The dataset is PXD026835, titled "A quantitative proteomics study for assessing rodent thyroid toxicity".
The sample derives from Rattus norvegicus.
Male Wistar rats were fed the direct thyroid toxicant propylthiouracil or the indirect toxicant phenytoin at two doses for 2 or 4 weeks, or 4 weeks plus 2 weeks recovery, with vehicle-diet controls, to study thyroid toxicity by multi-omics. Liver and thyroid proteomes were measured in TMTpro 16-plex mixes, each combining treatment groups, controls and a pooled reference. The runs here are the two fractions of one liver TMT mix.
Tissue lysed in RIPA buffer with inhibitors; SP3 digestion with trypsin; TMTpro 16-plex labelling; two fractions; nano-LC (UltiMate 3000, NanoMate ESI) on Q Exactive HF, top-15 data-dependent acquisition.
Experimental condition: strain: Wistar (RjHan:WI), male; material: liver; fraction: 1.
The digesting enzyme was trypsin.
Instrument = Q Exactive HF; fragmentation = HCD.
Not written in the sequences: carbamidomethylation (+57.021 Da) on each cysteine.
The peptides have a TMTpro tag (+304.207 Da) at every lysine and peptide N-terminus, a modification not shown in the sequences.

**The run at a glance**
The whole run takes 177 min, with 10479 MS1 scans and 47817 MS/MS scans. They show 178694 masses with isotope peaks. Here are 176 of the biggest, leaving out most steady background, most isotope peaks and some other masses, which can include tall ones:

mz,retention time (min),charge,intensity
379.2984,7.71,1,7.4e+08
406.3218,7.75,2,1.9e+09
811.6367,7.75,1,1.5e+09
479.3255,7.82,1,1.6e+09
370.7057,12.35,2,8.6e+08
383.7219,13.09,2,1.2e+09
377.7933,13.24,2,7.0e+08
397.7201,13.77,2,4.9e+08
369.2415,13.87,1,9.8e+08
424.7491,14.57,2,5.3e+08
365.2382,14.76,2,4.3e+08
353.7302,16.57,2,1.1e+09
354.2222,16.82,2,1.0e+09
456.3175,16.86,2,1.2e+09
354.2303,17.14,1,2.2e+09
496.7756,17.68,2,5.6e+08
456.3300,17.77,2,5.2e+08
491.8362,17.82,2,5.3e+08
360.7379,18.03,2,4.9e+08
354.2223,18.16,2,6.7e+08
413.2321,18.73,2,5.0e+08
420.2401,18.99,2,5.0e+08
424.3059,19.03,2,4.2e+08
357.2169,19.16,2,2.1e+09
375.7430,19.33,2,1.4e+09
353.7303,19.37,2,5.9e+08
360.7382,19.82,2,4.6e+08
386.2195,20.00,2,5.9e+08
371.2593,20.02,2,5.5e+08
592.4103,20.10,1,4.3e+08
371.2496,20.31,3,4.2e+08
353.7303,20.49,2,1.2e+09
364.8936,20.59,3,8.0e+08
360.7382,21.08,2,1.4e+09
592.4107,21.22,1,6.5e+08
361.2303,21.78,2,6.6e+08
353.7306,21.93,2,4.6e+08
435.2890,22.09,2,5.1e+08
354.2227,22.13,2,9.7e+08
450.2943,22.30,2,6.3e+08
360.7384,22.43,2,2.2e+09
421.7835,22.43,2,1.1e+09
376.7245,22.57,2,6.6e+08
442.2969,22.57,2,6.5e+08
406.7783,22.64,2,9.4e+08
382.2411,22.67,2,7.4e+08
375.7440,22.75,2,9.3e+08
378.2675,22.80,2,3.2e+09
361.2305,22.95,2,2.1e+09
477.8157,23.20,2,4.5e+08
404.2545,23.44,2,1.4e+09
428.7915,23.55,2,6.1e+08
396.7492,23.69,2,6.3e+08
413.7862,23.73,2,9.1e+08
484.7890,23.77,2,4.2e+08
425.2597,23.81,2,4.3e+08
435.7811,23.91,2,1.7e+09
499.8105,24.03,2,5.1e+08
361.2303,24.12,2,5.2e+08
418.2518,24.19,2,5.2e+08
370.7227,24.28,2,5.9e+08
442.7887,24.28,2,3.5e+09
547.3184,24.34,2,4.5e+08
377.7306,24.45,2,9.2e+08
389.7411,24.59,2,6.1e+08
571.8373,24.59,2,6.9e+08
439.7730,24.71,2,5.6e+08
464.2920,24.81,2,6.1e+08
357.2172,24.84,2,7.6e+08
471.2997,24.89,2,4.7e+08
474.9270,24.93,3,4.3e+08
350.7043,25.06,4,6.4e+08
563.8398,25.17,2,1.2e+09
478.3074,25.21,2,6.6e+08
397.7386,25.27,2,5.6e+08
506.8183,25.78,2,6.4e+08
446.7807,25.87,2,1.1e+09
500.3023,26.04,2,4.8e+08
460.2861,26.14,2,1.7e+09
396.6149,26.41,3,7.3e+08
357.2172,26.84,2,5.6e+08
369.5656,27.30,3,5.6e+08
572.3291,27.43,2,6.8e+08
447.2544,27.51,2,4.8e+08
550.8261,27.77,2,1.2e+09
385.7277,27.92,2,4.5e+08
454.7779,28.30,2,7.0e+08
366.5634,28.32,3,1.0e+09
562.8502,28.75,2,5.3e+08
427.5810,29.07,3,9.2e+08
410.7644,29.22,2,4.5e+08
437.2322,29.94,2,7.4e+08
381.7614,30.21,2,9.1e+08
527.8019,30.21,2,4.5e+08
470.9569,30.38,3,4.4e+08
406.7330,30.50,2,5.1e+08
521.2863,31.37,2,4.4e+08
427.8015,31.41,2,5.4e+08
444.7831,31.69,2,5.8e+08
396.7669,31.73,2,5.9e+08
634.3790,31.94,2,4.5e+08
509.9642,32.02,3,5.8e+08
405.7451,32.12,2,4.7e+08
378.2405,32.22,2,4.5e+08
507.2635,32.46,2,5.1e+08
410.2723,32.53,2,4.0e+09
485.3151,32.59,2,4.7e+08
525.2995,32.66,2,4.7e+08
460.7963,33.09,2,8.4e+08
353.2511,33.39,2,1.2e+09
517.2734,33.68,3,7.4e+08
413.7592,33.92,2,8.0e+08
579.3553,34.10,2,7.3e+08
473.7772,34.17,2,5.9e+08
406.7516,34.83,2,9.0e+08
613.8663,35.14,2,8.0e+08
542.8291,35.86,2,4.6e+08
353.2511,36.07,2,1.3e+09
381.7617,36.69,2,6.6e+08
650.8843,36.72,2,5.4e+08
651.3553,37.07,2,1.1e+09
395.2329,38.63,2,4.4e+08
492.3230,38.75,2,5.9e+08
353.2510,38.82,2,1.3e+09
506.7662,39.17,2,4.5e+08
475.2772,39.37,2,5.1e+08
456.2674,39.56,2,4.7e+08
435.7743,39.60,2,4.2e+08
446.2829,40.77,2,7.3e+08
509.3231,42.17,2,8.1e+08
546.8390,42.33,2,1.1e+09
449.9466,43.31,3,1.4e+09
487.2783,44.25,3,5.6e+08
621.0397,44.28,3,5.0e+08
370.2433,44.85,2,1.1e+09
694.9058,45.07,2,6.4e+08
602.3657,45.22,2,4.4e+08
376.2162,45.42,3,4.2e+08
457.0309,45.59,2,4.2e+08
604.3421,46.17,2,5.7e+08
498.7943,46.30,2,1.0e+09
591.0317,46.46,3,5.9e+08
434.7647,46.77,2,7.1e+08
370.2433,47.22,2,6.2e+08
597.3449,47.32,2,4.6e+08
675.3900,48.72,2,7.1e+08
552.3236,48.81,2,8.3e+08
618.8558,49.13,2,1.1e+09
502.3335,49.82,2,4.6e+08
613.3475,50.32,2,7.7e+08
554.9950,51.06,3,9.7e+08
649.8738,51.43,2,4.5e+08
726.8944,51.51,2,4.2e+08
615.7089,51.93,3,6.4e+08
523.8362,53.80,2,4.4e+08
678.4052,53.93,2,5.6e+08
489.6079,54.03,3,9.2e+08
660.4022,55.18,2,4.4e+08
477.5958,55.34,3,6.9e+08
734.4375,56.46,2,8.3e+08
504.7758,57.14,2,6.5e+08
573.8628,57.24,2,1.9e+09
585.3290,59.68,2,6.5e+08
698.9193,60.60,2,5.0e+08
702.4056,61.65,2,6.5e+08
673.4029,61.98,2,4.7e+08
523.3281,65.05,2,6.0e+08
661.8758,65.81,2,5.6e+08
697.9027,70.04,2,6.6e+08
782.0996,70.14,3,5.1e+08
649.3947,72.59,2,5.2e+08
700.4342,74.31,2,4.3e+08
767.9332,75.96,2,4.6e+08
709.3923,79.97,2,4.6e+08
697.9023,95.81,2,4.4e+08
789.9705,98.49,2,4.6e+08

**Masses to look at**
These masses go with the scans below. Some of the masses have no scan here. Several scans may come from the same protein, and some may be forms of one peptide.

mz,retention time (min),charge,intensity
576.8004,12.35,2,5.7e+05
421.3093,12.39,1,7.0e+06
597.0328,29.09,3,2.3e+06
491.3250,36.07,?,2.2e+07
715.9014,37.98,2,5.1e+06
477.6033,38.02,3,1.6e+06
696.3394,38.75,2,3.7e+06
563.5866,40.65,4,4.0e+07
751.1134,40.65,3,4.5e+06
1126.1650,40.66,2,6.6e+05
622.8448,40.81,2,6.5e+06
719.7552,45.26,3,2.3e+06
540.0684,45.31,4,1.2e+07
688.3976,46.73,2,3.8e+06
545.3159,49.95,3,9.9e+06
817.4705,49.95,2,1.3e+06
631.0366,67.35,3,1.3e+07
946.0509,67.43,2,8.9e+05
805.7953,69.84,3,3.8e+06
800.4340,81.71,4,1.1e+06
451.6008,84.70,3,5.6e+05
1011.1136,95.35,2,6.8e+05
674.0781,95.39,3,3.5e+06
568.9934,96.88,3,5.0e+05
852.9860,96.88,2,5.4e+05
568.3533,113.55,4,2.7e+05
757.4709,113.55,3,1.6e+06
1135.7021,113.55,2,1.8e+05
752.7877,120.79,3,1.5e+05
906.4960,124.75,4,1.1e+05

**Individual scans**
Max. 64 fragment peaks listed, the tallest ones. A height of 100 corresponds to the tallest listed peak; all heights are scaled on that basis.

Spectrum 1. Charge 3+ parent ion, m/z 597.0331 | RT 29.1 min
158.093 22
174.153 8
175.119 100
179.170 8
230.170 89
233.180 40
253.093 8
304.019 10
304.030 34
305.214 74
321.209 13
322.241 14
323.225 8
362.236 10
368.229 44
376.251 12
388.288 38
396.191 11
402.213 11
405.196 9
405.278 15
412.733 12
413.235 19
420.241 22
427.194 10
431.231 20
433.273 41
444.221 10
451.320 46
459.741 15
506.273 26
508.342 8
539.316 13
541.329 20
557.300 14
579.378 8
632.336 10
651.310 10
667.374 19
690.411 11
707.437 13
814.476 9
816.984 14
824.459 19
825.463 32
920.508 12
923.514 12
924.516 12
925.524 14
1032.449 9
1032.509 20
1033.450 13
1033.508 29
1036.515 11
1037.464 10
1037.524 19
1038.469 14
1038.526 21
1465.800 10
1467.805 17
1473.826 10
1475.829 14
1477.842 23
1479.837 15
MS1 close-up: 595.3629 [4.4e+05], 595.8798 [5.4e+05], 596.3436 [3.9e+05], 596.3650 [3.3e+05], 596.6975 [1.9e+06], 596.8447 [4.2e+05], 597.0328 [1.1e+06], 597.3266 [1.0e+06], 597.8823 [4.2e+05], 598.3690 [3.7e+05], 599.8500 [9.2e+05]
What each peak is: cleaved tag = 305.214, y1 = 451.320, b1 = 433.273, b4²⁺ = 541.329, a1 = 405.278, y5 iso2 = 925.524, y3 = 707.437, y5 iso1 = 924.516, y5 = 923.514, y3-NH3 = 690.411, y2 = 579.378
Sequences that fit:
- QKTDQQK picked at isotope +1 (prob. 85%)

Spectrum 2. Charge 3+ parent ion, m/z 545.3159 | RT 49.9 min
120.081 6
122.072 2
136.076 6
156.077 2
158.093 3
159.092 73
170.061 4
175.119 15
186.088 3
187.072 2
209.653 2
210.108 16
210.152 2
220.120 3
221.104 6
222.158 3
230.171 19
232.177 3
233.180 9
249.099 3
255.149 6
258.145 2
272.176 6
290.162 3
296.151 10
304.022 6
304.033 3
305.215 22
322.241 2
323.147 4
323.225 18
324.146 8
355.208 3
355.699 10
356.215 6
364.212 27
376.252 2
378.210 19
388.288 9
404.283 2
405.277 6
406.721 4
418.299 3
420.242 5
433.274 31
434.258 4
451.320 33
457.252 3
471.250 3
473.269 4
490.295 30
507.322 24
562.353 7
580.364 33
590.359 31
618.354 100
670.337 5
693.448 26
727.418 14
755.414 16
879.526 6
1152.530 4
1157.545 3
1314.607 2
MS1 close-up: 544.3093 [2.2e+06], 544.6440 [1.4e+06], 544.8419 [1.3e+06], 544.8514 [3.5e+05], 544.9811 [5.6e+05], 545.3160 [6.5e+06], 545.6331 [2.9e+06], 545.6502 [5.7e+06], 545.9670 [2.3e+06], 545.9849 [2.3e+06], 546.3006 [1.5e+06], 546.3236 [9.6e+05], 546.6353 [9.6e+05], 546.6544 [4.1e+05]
What each peak is: b3 = 618.354, imm W = 159.092, y1 = 451.320, y2 = 580.364, b1 = 433.274, a3 = 590.359, b2 = 490.295, y3 = 693.448, cleaved tag = 305.215, b4²⁺ = 378.210, b4 = 755.414, a4 = 727.418, internal HW-CO = 296.151, internal HW = 324.146, y2-H2O = 562.353, a1 = 405.277, y4 = 879.526, b2-NH3 = 473.269, internal GQH = 323.147, internal GQ = 186.088, b5²⁺ = 471.250, internal GQ-CO = 158.093
Sequences that fit:
- QGQHWLEK (prob. 99%)

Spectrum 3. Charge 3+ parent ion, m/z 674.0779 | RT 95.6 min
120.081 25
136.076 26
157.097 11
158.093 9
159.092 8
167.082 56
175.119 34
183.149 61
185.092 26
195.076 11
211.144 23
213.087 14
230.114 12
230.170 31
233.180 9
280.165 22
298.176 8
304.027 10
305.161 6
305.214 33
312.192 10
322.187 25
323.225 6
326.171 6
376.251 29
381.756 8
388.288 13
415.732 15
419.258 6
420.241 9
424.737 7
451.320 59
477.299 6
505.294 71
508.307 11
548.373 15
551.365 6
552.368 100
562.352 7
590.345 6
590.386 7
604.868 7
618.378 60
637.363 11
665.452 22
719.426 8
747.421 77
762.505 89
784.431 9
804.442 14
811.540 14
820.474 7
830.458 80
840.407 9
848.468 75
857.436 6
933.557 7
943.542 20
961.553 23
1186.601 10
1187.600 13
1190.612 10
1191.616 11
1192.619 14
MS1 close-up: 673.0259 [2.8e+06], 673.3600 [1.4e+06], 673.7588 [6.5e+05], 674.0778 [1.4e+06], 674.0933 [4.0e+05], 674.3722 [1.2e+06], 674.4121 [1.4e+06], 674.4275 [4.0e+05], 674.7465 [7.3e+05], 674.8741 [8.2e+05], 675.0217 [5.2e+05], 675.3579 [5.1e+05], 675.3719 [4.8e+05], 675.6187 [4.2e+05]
What each peak is: y2 = 552.368, y4 = 762.505, b5-H2O = 830.458, b4 = 747.421, b5 = 848.468, b2 = 505.294, internal LP-CO = 183.149, b3 = 618.378, y1 = 451.320, internal PS-H2O = 167.082, cleaved tag = 305.214, b1 = 376.251, internal PS = 185.092, b6 = 961.553, internal LP = 211.144, internal LPS-H2O = 280.165, y3 = 665.452, b6-H2O = 943.542, internal PS-CO = 157.097, internal TLP = 312.192, internal LPS = 298.176, y4²⁺ = 381.756, a4 = 719.426, a6 = 933.557, a3 = 590.386, a5 = 820.474, a2 = 477.299
Sequences that fit:
- AELETLPSLPITK (prob. 99%)

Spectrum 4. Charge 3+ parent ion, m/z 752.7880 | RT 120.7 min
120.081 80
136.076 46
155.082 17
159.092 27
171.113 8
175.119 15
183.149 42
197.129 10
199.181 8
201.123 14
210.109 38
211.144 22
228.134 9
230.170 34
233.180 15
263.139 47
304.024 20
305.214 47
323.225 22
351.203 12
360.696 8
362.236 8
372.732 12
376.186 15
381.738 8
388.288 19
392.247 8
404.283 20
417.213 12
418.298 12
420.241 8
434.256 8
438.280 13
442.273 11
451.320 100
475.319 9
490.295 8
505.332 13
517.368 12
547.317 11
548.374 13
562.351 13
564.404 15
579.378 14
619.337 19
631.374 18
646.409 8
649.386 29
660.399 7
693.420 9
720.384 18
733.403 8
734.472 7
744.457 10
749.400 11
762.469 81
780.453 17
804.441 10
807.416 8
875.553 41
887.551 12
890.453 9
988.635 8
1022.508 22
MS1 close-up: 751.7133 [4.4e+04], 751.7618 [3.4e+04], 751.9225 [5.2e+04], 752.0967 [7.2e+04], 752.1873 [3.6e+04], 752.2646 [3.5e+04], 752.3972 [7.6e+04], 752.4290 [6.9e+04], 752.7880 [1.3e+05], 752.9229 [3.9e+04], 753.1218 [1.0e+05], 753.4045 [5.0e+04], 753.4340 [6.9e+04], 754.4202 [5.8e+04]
What each peak is: y1 = 451.320, b5 = 762.469, imm F = 120.081, cleaved tag = 305.214, b6 = 875.553, b4 = 649.386, b4-H2O = 631.374, y4 = 780.453, internal LFD = 376.186, y2 = 579.378, b2 = 505.332, b3 = 562.351, b5-H2O = 744.457, y3 = 693.420, b1 = 392.247, b7 = 988.635, a5 = 734.472
Sequences that fit:
- SLGSLILFDILSNQK (prob. 99%)

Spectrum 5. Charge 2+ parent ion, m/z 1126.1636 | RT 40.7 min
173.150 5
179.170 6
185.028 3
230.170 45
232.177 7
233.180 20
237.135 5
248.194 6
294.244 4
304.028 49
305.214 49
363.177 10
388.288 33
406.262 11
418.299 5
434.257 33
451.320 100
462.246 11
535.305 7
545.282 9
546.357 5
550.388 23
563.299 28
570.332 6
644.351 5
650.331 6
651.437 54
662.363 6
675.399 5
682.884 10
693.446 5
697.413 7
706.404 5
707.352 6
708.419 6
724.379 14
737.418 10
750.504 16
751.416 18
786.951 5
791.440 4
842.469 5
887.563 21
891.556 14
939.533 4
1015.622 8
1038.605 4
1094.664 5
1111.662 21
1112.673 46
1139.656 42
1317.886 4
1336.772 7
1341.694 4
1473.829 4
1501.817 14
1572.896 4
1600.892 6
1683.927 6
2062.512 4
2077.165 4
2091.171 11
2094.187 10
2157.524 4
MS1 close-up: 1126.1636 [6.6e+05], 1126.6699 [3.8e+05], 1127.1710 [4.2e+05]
What each peak is: y1 = 451.320, y3 = 651.437, cleaved tag = 305.214, y8 = 1112.673, b5 = 1139.656, b1 = 434.257, b2 = 563.299, y2 = 550.388, a5 = 1111.662, y5 = 887.563, b9²⁺ = 751.416, y4 = 750.504, b9 = 1501.817, internal PGAHV = 462.246, a1 = 406.262, internal PGAH = 363.177, b8²⁺ = 682.884, y7 = 1015.622, a2 = 535.305, b10 = 1600.892, b4 = 707.352, b3 = 650.331, b11-H2O = 1683.927, b11-H2O²⁺ = 842.469, internal ESGK = 706.404, internal HV = 237.135, y8-H2O = 1094.664, a9 = 1473.829, a10 = 1572.896
Sequences that fit:
- EESGKPGAHVTVK (prob. 99%)

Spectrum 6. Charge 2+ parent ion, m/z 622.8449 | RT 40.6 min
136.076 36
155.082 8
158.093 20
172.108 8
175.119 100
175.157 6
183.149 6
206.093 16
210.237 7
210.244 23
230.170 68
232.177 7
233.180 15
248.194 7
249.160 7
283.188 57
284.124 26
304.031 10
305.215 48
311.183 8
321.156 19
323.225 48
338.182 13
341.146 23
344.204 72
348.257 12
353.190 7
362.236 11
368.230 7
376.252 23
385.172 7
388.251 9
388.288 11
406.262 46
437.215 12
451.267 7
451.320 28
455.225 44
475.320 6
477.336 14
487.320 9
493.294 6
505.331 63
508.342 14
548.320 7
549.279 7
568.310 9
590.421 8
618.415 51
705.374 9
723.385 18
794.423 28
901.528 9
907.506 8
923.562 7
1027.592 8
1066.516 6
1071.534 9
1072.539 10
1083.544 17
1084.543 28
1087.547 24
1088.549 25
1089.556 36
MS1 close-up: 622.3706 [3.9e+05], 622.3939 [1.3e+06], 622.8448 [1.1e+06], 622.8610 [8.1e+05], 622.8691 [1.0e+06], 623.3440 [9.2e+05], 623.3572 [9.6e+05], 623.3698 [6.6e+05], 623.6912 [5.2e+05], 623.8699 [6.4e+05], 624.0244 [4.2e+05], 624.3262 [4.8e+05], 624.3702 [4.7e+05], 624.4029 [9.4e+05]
What each peak is: y1 = 175.119, cleaved tag = 305.215, imm Y = 136.076, b5 = 794.423, y1-NH3 = 158.093, y2-NH3 = 321.156, b4 = 723.385, y2 = 338.182, b4-H2O = 705.374, b6 = 907.506, y3 = 451.267, b2 = 493.294
Sequences that fit:
- STETALYR (prob. 95%)

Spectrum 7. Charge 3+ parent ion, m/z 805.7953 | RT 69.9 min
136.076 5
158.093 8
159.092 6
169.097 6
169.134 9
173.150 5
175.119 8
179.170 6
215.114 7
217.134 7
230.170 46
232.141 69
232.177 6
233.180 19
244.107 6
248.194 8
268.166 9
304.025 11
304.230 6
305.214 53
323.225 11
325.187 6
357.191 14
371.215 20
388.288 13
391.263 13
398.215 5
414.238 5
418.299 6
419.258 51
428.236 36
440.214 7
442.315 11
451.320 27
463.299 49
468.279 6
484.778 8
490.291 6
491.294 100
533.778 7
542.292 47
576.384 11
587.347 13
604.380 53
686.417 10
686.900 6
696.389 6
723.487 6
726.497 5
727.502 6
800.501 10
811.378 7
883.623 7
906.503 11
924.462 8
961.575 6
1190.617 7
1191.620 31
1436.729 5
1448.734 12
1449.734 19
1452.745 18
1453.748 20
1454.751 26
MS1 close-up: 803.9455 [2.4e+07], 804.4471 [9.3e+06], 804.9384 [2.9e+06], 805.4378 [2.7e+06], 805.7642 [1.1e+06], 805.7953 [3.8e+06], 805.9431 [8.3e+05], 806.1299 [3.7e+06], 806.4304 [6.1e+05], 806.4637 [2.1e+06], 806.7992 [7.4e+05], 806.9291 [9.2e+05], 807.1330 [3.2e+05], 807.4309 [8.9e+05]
What each peak is: b1 = 491.294, cleaved tag = 305.214, b2 = 604.380, a1 = 463.299, y1 = 451.320, y11²⁺ = 906.503, y2²⁺ = 442.315, a2 = 576.384, b4 = 800.501, internal PVQD = 440.214, y2 = 883.623, imm W = 159.092, internal PVQ = 325.187, y7²⁺ = 686.900
Sequences that fit:
- WLPVQDSGTEDKK (prob. 99%)

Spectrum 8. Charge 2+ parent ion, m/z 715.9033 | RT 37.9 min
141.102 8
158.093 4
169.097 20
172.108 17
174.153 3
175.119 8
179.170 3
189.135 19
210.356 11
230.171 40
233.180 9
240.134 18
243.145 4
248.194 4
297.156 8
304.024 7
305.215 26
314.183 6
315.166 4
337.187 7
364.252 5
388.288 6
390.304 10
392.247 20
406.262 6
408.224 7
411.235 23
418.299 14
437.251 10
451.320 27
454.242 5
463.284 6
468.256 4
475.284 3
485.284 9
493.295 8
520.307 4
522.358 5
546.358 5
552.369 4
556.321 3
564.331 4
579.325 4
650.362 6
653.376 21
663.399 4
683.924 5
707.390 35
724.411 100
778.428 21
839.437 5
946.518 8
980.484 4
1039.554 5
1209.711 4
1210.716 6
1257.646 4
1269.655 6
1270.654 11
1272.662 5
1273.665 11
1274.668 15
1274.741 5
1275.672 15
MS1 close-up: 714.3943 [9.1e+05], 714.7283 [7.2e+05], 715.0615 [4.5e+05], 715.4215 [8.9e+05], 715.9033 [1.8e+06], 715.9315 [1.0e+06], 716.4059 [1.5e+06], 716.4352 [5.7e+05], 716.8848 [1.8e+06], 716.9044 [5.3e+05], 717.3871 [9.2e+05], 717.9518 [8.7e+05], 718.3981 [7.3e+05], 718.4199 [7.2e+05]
What each peak is: precursor-NH3²⁺ = 707.390, y1 = 451.320, cleaved tag = 305.215, b5 = 778.428, y3 = 653.376, b1 = 406.262, y6-NH3²⁺ = 454.242, b3 = 564.331, b7 = 980.484, b4 = 663.399
Sequences that fit:
- TTGVDSDK (prob. 95%)

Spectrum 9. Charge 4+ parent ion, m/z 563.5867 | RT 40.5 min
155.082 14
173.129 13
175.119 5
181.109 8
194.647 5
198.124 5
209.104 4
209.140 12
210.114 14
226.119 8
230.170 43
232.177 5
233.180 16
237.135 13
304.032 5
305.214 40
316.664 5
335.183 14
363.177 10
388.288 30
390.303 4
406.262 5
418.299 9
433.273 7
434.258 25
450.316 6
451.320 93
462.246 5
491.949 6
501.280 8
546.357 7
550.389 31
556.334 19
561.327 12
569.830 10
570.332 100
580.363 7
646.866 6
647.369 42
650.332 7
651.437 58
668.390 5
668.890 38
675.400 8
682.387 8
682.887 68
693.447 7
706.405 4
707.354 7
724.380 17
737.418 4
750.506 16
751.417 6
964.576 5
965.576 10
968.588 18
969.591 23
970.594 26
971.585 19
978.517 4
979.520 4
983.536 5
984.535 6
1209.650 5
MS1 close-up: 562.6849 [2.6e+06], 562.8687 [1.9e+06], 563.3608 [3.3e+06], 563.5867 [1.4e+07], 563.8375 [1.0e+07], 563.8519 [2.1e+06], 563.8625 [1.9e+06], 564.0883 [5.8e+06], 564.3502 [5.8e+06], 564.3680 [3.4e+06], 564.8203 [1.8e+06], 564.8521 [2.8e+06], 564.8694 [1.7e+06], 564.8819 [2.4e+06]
The same neutral mass as scan 5, in a different charge state and at about the same time. Shared peaks include that scan's b3, b4, b8²⁺, b9²⁺, y1, y2, y3 and y4.
What each peak is: b5²⁺ = 570.332, y1 = 451.320, b8²⁺ = 682.887, y3 = 651.437, b7²⁺ = 647.369, cleaved tag = 305.214, y2 = 550.389, b1 = 434.258, y4 = 750.506, internal PG = 155.082, internal HV = 237.135, internal HV-CO = 209.140, b5-H2O²⁺ = 561.327, internal PGAH = 363.177, internal AH-CO = 181.109, b9³⁺ = 501.280, internal PGA = 226.119, b3 = 650.332, b4 = 707.354, b9²⁺ = 751.417, internal PGAHV = 462.246, a1 = 406.262, internal AH = 209.104, internal ESGK = 706.405
Sequences that fit:
- EESGKPGAHVTVK (prob. 99%)

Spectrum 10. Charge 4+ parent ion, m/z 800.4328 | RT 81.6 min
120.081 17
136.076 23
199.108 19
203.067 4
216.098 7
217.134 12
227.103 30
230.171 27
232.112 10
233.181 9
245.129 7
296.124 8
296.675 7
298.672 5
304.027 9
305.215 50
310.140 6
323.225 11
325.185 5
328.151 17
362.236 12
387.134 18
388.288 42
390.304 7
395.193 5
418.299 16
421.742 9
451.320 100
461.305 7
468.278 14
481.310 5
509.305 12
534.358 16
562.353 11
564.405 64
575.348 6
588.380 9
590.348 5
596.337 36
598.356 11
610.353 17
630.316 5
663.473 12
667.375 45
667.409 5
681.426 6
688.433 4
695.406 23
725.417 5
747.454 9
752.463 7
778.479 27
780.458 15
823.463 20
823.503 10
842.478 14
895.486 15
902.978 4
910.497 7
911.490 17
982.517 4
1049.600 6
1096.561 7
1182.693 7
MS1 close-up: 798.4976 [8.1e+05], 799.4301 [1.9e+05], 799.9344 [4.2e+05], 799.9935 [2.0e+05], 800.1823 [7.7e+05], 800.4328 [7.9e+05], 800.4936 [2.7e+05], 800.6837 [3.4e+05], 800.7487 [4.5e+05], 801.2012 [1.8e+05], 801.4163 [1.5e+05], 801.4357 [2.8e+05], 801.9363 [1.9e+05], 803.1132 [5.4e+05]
What each peak is: y1 = 451.320, y2 = 564.405, cleaved tag = 305.215, b4 = 667.375, imm Y = 136.076, internal PEC = 387.134, b3 = 610.353, internal PET = 328.151, imm F = 120.081, b6 = 895.486, b5 = 780.458, b1 = 362.236, b2 = 509.305, y3 = 663.473, y4 = 823.503, a5 = 752.463, b8 = 1096.561, y6 = 1049.600, internal PET-H2O = 310.140, a2 = 481.310, internal YEK = 725.417, b7 = 982.517
Sequences that fit:
- GFTGIDSNYEKPETPECVLK picked at isotope +2 (prob. 99%)

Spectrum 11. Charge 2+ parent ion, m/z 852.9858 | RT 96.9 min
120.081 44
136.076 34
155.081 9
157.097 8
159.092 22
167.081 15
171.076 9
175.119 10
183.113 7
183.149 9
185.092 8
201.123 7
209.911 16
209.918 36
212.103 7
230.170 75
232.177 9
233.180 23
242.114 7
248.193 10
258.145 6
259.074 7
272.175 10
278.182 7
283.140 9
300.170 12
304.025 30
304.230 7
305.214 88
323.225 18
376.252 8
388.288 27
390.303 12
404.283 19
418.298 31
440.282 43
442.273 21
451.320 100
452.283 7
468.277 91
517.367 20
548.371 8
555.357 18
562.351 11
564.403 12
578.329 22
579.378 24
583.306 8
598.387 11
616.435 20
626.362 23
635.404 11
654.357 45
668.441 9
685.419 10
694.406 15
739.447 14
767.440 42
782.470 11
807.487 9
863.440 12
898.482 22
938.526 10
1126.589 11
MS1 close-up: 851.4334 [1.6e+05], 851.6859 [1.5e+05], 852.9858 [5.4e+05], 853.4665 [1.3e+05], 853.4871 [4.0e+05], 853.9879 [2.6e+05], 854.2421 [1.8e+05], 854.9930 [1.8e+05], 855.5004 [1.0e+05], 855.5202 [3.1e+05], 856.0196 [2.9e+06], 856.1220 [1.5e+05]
What each peak is: y1 = 451.320, b1 = 468.277, cleaved tag = 305.214, b2 = 654.357, a1 = 440.282, b3 = 767.440, imm Y = 136.076, y2 = 579.378, a2 = 626.362, b4 = 898.482, imm W = 159.092, y3 = 694.406, a3 = 739.447, y2-NH3 = 562.351, b6 = 1126.589, y5 = 938.526, y4 = 807.487
Sequences that fit:
- YWLMLDQK (prob. 99%)

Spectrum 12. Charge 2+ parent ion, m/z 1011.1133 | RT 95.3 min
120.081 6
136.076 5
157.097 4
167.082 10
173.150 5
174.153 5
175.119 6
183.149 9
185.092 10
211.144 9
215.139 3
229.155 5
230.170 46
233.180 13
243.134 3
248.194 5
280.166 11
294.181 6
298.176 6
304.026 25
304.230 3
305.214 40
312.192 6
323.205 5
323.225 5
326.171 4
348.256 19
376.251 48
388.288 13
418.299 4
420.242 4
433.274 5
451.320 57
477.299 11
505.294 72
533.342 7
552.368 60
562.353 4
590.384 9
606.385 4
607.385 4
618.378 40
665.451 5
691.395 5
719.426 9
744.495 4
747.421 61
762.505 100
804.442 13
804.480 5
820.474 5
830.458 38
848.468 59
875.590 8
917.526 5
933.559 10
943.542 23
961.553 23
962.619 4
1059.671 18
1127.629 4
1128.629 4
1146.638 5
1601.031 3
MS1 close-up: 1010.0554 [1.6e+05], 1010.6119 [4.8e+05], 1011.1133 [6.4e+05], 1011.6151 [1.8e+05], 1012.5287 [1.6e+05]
What each peak is: y4 = 762.505, b2 = 505.294, b4 = 747.421, y2 = 552.368, b5 = 848.468, y1 = 451.320, b1 = 376.251, b3 = 618.378, cleaved tag = 305.214, b5-H2O = 830.458, b6-H2O = 943.542, b6 = 961.553, a1 = 348.256, y7 = 1059.671, internal LPS-H2O = 280.166, a2 = 477.299, internal PS-H2O = 167.082, internal PS = 185.092, a6 = 933.559, a4 = 719.426, internal LP = 211.144, internal LP-CO = 183.149, a3 = 590.384, y5 = 875.590, internal TLP-H2O = 294.181, internal TLP = 312.192, internal LPS = 298.176, y3 = 665.451, a5 = 820.474, b8-H2O iso1 = 1128.629, y4-H2O = 744.495, y6 = 962.619, internal PS-CO = 157.097, b8-H2O = 1127.629, internal EL = 243.134, internal TL = 215.139
Sequences that fit:
- AELETLPSLPITK picked at isotope +1 (prob. 99%)

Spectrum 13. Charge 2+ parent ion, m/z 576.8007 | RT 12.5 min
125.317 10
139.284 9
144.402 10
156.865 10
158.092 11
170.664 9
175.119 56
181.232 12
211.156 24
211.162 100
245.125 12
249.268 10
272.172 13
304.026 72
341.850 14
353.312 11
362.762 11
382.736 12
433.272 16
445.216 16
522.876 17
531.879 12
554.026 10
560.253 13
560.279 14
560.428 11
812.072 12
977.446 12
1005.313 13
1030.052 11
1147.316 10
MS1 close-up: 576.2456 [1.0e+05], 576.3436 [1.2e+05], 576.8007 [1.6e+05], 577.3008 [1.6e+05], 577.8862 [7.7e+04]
What each peak is: none made
Sequences that fit: unknown

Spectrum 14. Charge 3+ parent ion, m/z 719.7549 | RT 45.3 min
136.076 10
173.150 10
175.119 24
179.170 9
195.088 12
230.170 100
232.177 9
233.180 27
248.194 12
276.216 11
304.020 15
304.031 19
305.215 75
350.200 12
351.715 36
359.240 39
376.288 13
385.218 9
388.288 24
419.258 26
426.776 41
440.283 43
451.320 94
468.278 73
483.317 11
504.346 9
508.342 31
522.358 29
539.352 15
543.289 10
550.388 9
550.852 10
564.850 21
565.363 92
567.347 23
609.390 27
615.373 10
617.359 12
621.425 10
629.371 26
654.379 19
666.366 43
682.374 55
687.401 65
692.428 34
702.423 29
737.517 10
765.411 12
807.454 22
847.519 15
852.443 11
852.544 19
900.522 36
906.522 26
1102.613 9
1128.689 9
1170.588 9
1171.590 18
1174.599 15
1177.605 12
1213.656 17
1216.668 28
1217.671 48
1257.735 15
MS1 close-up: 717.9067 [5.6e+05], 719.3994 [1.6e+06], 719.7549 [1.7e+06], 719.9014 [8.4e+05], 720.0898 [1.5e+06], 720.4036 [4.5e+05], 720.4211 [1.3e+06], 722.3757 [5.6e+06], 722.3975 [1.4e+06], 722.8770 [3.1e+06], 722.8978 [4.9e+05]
What each peak is: y1 = 451.320, y3 = 565.363, cleaved tag = 305.215, b2²⁺ = 426.776, y4²⁺ = 351.715, y6 = 900.522, y2 = 508.342, y4 = 702.423, b5²⁺ = 629.371, b4²⁺ = 564.850, b2 = 852.544, b5 = 1257.735, b3²⁺ = 483.317, imm Y = 136.076, b1 = 737.517, b4 = 1128.689
Sequences that fit:
- KDLYEPTHGGK (prob. 99%)

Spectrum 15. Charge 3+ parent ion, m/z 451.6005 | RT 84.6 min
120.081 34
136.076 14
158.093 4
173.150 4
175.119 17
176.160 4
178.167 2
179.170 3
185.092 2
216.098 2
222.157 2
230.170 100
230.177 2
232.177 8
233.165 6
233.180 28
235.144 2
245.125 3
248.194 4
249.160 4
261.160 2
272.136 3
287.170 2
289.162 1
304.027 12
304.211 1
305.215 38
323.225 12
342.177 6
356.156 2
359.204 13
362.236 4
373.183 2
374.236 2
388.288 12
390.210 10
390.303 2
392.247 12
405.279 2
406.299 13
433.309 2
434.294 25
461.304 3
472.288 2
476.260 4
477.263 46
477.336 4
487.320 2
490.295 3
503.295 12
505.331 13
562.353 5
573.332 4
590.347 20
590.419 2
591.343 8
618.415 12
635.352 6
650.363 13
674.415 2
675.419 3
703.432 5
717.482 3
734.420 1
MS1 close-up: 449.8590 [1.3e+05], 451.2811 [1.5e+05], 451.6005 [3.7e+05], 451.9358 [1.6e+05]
What each peak is: b2 = 477.263, cleaved tag = 305.215, imm F = 120.081, b3 = 590.347, y1 = 175.119, y5 = 650.363, y4 = 503.295, y3 = 390.210, b4 = 703.432, a3 = 562.353, y1-NH3 = 158.093, b1 = 362.236, y2-NH3 = 272.136, y3-NH3 = 373.183, y2 = 289.162
Sequences that fit:
- GDLLFLTNR (prob. 99%)

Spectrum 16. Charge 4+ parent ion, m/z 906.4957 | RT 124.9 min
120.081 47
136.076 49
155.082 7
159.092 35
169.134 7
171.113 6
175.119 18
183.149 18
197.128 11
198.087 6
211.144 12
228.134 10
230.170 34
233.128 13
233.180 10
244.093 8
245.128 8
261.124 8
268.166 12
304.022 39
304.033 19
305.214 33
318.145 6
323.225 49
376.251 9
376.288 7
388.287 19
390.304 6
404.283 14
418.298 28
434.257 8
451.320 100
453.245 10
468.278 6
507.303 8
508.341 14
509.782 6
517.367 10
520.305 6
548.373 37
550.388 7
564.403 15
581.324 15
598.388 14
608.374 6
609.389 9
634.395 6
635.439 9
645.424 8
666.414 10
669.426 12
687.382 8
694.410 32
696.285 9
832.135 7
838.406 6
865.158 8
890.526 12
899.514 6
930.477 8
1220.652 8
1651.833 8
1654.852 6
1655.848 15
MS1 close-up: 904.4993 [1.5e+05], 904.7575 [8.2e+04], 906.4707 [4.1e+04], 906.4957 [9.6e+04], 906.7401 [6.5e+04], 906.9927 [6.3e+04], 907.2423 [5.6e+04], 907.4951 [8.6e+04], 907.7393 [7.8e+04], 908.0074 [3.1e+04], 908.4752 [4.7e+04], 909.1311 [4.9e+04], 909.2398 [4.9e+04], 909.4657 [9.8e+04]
What each peak is: none made
Sequences that fit: no peptide assigned

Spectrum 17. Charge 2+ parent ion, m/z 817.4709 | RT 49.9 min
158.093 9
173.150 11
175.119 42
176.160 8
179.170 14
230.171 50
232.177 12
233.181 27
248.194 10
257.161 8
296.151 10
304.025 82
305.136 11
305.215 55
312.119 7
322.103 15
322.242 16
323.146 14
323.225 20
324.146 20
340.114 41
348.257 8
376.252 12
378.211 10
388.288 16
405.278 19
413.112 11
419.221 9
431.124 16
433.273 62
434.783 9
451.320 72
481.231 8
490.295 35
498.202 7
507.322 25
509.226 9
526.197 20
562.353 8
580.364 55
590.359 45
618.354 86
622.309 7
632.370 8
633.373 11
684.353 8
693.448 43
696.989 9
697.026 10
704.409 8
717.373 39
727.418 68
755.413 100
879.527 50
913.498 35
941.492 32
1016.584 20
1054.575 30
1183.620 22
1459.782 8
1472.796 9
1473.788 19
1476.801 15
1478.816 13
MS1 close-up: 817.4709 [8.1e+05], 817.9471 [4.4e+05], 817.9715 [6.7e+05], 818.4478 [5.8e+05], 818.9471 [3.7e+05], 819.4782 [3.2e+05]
Same neutral mass as scan 2, at another charge and at about the same time. Recurring here: that scan's b2, b3, b4, b4²⁺, y1, y2, y3 and y4.
What each peak is: b4 = 755.413, b3 = 618.354, y1 = 451.320, a4 = 727.418, b1 = 433.273, y2 = 580.364, cleaved tag = 305.215, y4 = 879.527, a3 = 590.359, y3 = 693.448, b2 = 490.295, a5 = 913.498, b5 = 941.492, b6 = 1054.575, b7 = 1183.620, y5 = 1016.584, internal HW = 324.146, a1 = 405.278, internal GQH = 323.146, internal HW-CO = 296.151, b4²⁺ = 378.211, internal GQHW = 509.226, y2-H2O = 562.353
Sequences that fit:
- QGQHWLEK (prob. 99%)

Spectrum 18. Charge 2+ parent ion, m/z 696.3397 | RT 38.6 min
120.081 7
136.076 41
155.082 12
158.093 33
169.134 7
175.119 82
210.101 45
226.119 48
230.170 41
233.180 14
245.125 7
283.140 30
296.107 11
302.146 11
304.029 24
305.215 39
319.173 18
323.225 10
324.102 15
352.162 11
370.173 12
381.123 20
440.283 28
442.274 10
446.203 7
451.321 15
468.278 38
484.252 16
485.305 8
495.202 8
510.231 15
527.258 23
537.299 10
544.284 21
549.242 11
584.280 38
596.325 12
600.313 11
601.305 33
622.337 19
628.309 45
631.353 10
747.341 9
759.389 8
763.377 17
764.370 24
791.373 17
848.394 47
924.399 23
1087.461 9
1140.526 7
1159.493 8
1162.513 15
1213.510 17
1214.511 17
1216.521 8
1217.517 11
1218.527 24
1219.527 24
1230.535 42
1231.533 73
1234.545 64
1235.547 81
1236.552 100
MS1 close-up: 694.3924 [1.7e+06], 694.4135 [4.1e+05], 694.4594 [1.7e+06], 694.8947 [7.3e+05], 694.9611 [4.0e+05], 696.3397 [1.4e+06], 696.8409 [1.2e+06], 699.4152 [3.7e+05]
What each peak is: y1 = 175.119, b4 = 848.394, b2 = 628.309, imm Y = 136.076, cleaved tag = 305.215, y6-NH3 = 584.280, b1 = 468.278, y6 = 601.305, y1-NH3 = 158.093, internal GPQ = 283.140, a1 = 440.283, y7 = 764.370, y5-NH3 = 527.258, y8 = 924.399, y5 = 544.284, internal CYG = 381.123, y3 = 319.173, a3 = 763.377, b3 = 791.373, internal PQGS = 370.173, a2 = 600.313, y3-NH3 = 302.146, y7-NH3 = 747.341, y2-NH3 = 245.125, internal YGPQ = 446.203
Sequences that fit:
- YCYGPQGSR (prob. 99%)

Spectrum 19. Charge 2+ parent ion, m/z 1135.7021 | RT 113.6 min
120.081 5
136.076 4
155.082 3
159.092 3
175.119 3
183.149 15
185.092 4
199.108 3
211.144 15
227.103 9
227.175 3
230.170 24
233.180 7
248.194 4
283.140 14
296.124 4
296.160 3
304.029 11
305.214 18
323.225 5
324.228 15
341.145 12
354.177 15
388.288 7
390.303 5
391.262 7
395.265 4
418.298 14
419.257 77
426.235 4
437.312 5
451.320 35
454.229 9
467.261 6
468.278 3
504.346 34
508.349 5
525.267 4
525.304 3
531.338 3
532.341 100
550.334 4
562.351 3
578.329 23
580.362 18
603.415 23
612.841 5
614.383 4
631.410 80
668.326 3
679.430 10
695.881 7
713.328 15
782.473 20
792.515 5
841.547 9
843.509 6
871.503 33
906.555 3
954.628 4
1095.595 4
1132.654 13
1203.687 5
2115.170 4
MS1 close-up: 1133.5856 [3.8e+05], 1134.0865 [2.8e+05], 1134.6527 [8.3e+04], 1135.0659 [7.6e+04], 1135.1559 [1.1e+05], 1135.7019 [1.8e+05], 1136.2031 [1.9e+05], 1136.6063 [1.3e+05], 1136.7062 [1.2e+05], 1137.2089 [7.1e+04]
What each peak is: b2 = 532.341, b3 = 631.410, b1 = 419.257, y1 = 451.320, a2 = 504.346, a3 = 603.415, y2 = 580.362, cleaved tag = 305.214, internal PL-CO = 183.149, internal PLL = 324.228, internal PL = 211.144, y7 = 1132.654, internal PEN = 341.145, y3 = 679.430, internal PENL = 454.229, b5 = 841.547, internal PE = 227.103, a1 = 391.262, y8 = 1203.687, internal PLLL = 437.312, internal PLLLA = 508.349, y4 = 792.515, internal LLAP = 395.265, b6 = 954.628, b3-NH3 = 614.383, y5 = 906.555, internal PE-CO = 199.108, internal LL = 227.175, y2-H2O = 562.351
Sequences that fit:
- NLVPLLLAPENLVEK (prob. 99%)

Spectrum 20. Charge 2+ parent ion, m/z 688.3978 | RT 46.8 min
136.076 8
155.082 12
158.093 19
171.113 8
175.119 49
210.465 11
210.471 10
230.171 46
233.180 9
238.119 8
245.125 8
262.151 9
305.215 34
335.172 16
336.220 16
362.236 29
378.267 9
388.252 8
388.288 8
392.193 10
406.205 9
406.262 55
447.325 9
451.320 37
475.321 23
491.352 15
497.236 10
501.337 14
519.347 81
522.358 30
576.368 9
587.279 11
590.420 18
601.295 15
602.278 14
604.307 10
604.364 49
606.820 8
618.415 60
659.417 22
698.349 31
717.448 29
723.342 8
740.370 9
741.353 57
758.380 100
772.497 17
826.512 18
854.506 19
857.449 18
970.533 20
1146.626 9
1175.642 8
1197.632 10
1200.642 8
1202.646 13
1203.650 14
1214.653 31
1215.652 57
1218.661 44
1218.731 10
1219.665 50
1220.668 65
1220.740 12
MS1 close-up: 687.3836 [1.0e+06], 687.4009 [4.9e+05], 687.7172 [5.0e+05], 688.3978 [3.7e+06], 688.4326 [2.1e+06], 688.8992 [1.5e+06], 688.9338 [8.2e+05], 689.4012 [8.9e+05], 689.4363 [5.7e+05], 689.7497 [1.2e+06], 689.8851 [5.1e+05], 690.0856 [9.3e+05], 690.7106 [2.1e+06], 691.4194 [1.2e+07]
What each peak is: y8 = 758.380, b2 = 519.347, b3 = 618.415, y8-NH3 = 741.353, b1 = 406.262, y1 = 175.119, cleaved tag = 305.215, y10 = 970.533, y1-NH3 = 158.093, a3 = 590.420, y9 = 857.449, b5 = 772.497, a2 = 491.352, b2-H2O = 501.337, y6-NH3 = 587.279, internal PGPTGS = 497.236, y6 = 604.307, y2 = 262.151, y4 = 406.205, y8-H2O = 740.370, a1 = 378.267, y2-NH3 = 245.125
Sequences that fit:
- TLVPGPTGSSR (prob. 99%)

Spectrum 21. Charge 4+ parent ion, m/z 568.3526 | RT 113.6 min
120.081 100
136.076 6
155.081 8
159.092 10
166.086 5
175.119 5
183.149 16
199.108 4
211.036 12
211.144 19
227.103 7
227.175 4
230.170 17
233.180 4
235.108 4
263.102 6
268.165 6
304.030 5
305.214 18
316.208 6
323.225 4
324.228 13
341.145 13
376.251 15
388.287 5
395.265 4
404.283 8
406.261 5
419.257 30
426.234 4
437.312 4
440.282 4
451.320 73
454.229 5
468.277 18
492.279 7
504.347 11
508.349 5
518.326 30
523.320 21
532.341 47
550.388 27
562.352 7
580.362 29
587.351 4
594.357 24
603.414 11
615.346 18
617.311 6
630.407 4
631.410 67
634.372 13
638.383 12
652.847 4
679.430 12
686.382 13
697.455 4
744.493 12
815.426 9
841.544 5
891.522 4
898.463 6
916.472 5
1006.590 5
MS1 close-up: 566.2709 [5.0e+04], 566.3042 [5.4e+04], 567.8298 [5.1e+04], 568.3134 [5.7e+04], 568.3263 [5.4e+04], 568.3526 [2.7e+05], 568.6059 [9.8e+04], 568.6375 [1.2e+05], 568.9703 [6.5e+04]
Same neutral mass as scan 19, at another charge and at about the same time. Shared peaks include that scan's b1, b2, b3, b5, y1, y2 and y3.
What each peak is: y1 = 451.320, b3 = 631.410, b2 = 532.341, b1 = 419.257, y2 = 580.362, cleaved tag = 305.214, internal PEN = 341.145, internal PLL = 324.228, y3 = 679.430, a3 = 603.414, a2 = 504.347, y2-H2O = 562.352, internal PLLLA = 508.349, internal PENL = 454.229, b5 = 841.544, internal PLLL = 437.312, internal LLAP = 395.265
Sequences that fit:
- NLVPLLLAPENLVEK (prob. 90%)

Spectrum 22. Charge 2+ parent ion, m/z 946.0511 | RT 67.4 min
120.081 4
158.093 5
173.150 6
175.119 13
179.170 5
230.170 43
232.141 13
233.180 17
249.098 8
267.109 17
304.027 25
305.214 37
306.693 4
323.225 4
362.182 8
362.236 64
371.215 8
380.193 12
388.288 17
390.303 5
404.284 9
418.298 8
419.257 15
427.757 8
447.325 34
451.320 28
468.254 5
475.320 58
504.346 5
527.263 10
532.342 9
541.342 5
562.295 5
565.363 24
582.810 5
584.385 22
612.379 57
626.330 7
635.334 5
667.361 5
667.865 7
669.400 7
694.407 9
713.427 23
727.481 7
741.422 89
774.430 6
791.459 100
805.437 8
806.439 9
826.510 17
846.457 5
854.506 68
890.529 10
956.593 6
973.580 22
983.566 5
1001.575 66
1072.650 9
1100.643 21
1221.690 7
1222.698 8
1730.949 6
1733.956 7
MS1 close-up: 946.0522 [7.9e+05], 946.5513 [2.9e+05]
What each peak is: y4 = 791.459, b4 = 741.422, b5 = 854.506, b6 = 1001.575, b1 = 362.236, b2 = 475.320, b3 = 612.379, cleaved tag = 305.214, a2 = 447.325, y1 = 451.320, y2 = 565.363, a4 = 713.427, a6 = 973.580, a3 = 584.385, b7 = 1100.643, internal HE = 267.109, a5 = 826.510, internal IHE = 380.193, y5 = 890.529, internal HELF = 527.263, a7 = 1072.650, y3 = 694.407, internal IHE-H2O = 362.182, b5²⁺ = 427.757, internal HE-H2O = 249.098, y4-NH3 = 774.430, b6-H2O = 983.566, imm F = 120.081
Sequences that fit:
- GIHELFVPENK (prob. 99%)

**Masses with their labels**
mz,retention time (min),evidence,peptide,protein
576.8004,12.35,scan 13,unknown,-
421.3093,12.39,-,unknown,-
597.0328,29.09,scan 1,QKTDQQK picked at isotope +1,Papss2
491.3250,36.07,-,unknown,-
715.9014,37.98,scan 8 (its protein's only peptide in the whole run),TTGVDSDK,Ttgn1 (rests on one peptide)
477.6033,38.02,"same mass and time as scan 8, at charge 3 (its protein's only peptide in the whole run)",TTGVDSDK,Ttgn1 (rests on one peptide)
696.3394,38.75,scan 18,YCYGPQGSR,Fkbp8
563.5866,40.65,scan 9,EESGKPGAHVTVK,Hnrnpa2b1
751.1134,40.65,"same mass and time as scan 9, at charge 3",EESGKPGAHVTVK,Hnrnpa2b1
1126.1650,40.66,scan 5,EESGKPGAHVTVK,Hnrnpa2b1
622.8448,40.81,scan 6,STETALYR,Fkbp8
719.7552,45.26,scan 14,KDLYEPTHGGK,Papss2
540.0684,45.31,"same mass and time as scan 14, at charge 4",KDLYEPTHGGK,Papss2
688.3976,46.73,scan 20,TLVPGPTGSSR,Fkbp8
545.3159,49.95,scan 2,QGQHWLEK,Sec11a
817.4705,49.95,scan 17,QGQHWLEK,Sec11a
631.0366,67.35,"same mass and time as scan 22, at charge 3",GIHELFVPENK,Papss2
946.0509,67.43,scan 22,GIHELFVPENK,Papss2
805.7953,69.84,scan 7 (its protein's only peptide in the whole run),WLPVQDSGTEDKK,Spcs1 (rests on one peptide)
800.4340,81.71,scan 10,GFTGIDSNYEKPETPECVLK picked at isotope +2,Papss2
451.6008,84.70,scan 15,GDLLFLTNR,Sec11a
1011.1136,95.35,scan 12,AELETLPSLPITK picked at isotope +1,Papss2
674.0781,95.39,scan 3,AELETLPSLPITK,Papss2
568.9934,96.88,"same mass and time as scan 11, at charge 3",YWLMLDQK,Ptges2
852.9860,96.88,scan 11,YWLMLDQK,Ptges2
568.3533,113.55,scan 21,NLVPLLLAPENLVEK,Atl2
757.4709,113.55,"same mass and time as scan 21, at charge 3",NLVPLLLAPENLVEK,Atl2
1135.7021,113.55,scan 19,NLVPLLLAPENLVEK,Atl2
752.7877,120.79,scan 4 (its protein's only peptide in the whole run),SLGSLILFDILSNQK,Sec23ip (rests on one peptide)
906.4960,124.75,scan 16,unknown,-

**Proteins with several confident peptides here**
- Scans 1, 3, 10, 12, 14 and 22: 5 peptides of 3'-phosphoadenosine 5'-phosphosulfate synthase 2 (Papss2, F7FL77). These scans cover residues 7-13, 173-192, 222-232, 238-250 and 528-538 of its 619 residues.
- Scans 2, 15 and 17: 2 peptides of Signal peptidase complex catalytic subunit SEC11A (Sec11a, P42667). These scans cover residues 64-72 and 128-135 of its 179 residues.
- Scans 6, 18 and 20: 3 peptides of Peptidyl-prolyl cis-trans isomerase FKBP8 (Fkbp8, Q3B7U9). These scans cover residues 96-106, 167-175 and 349-356 of its 403 residues.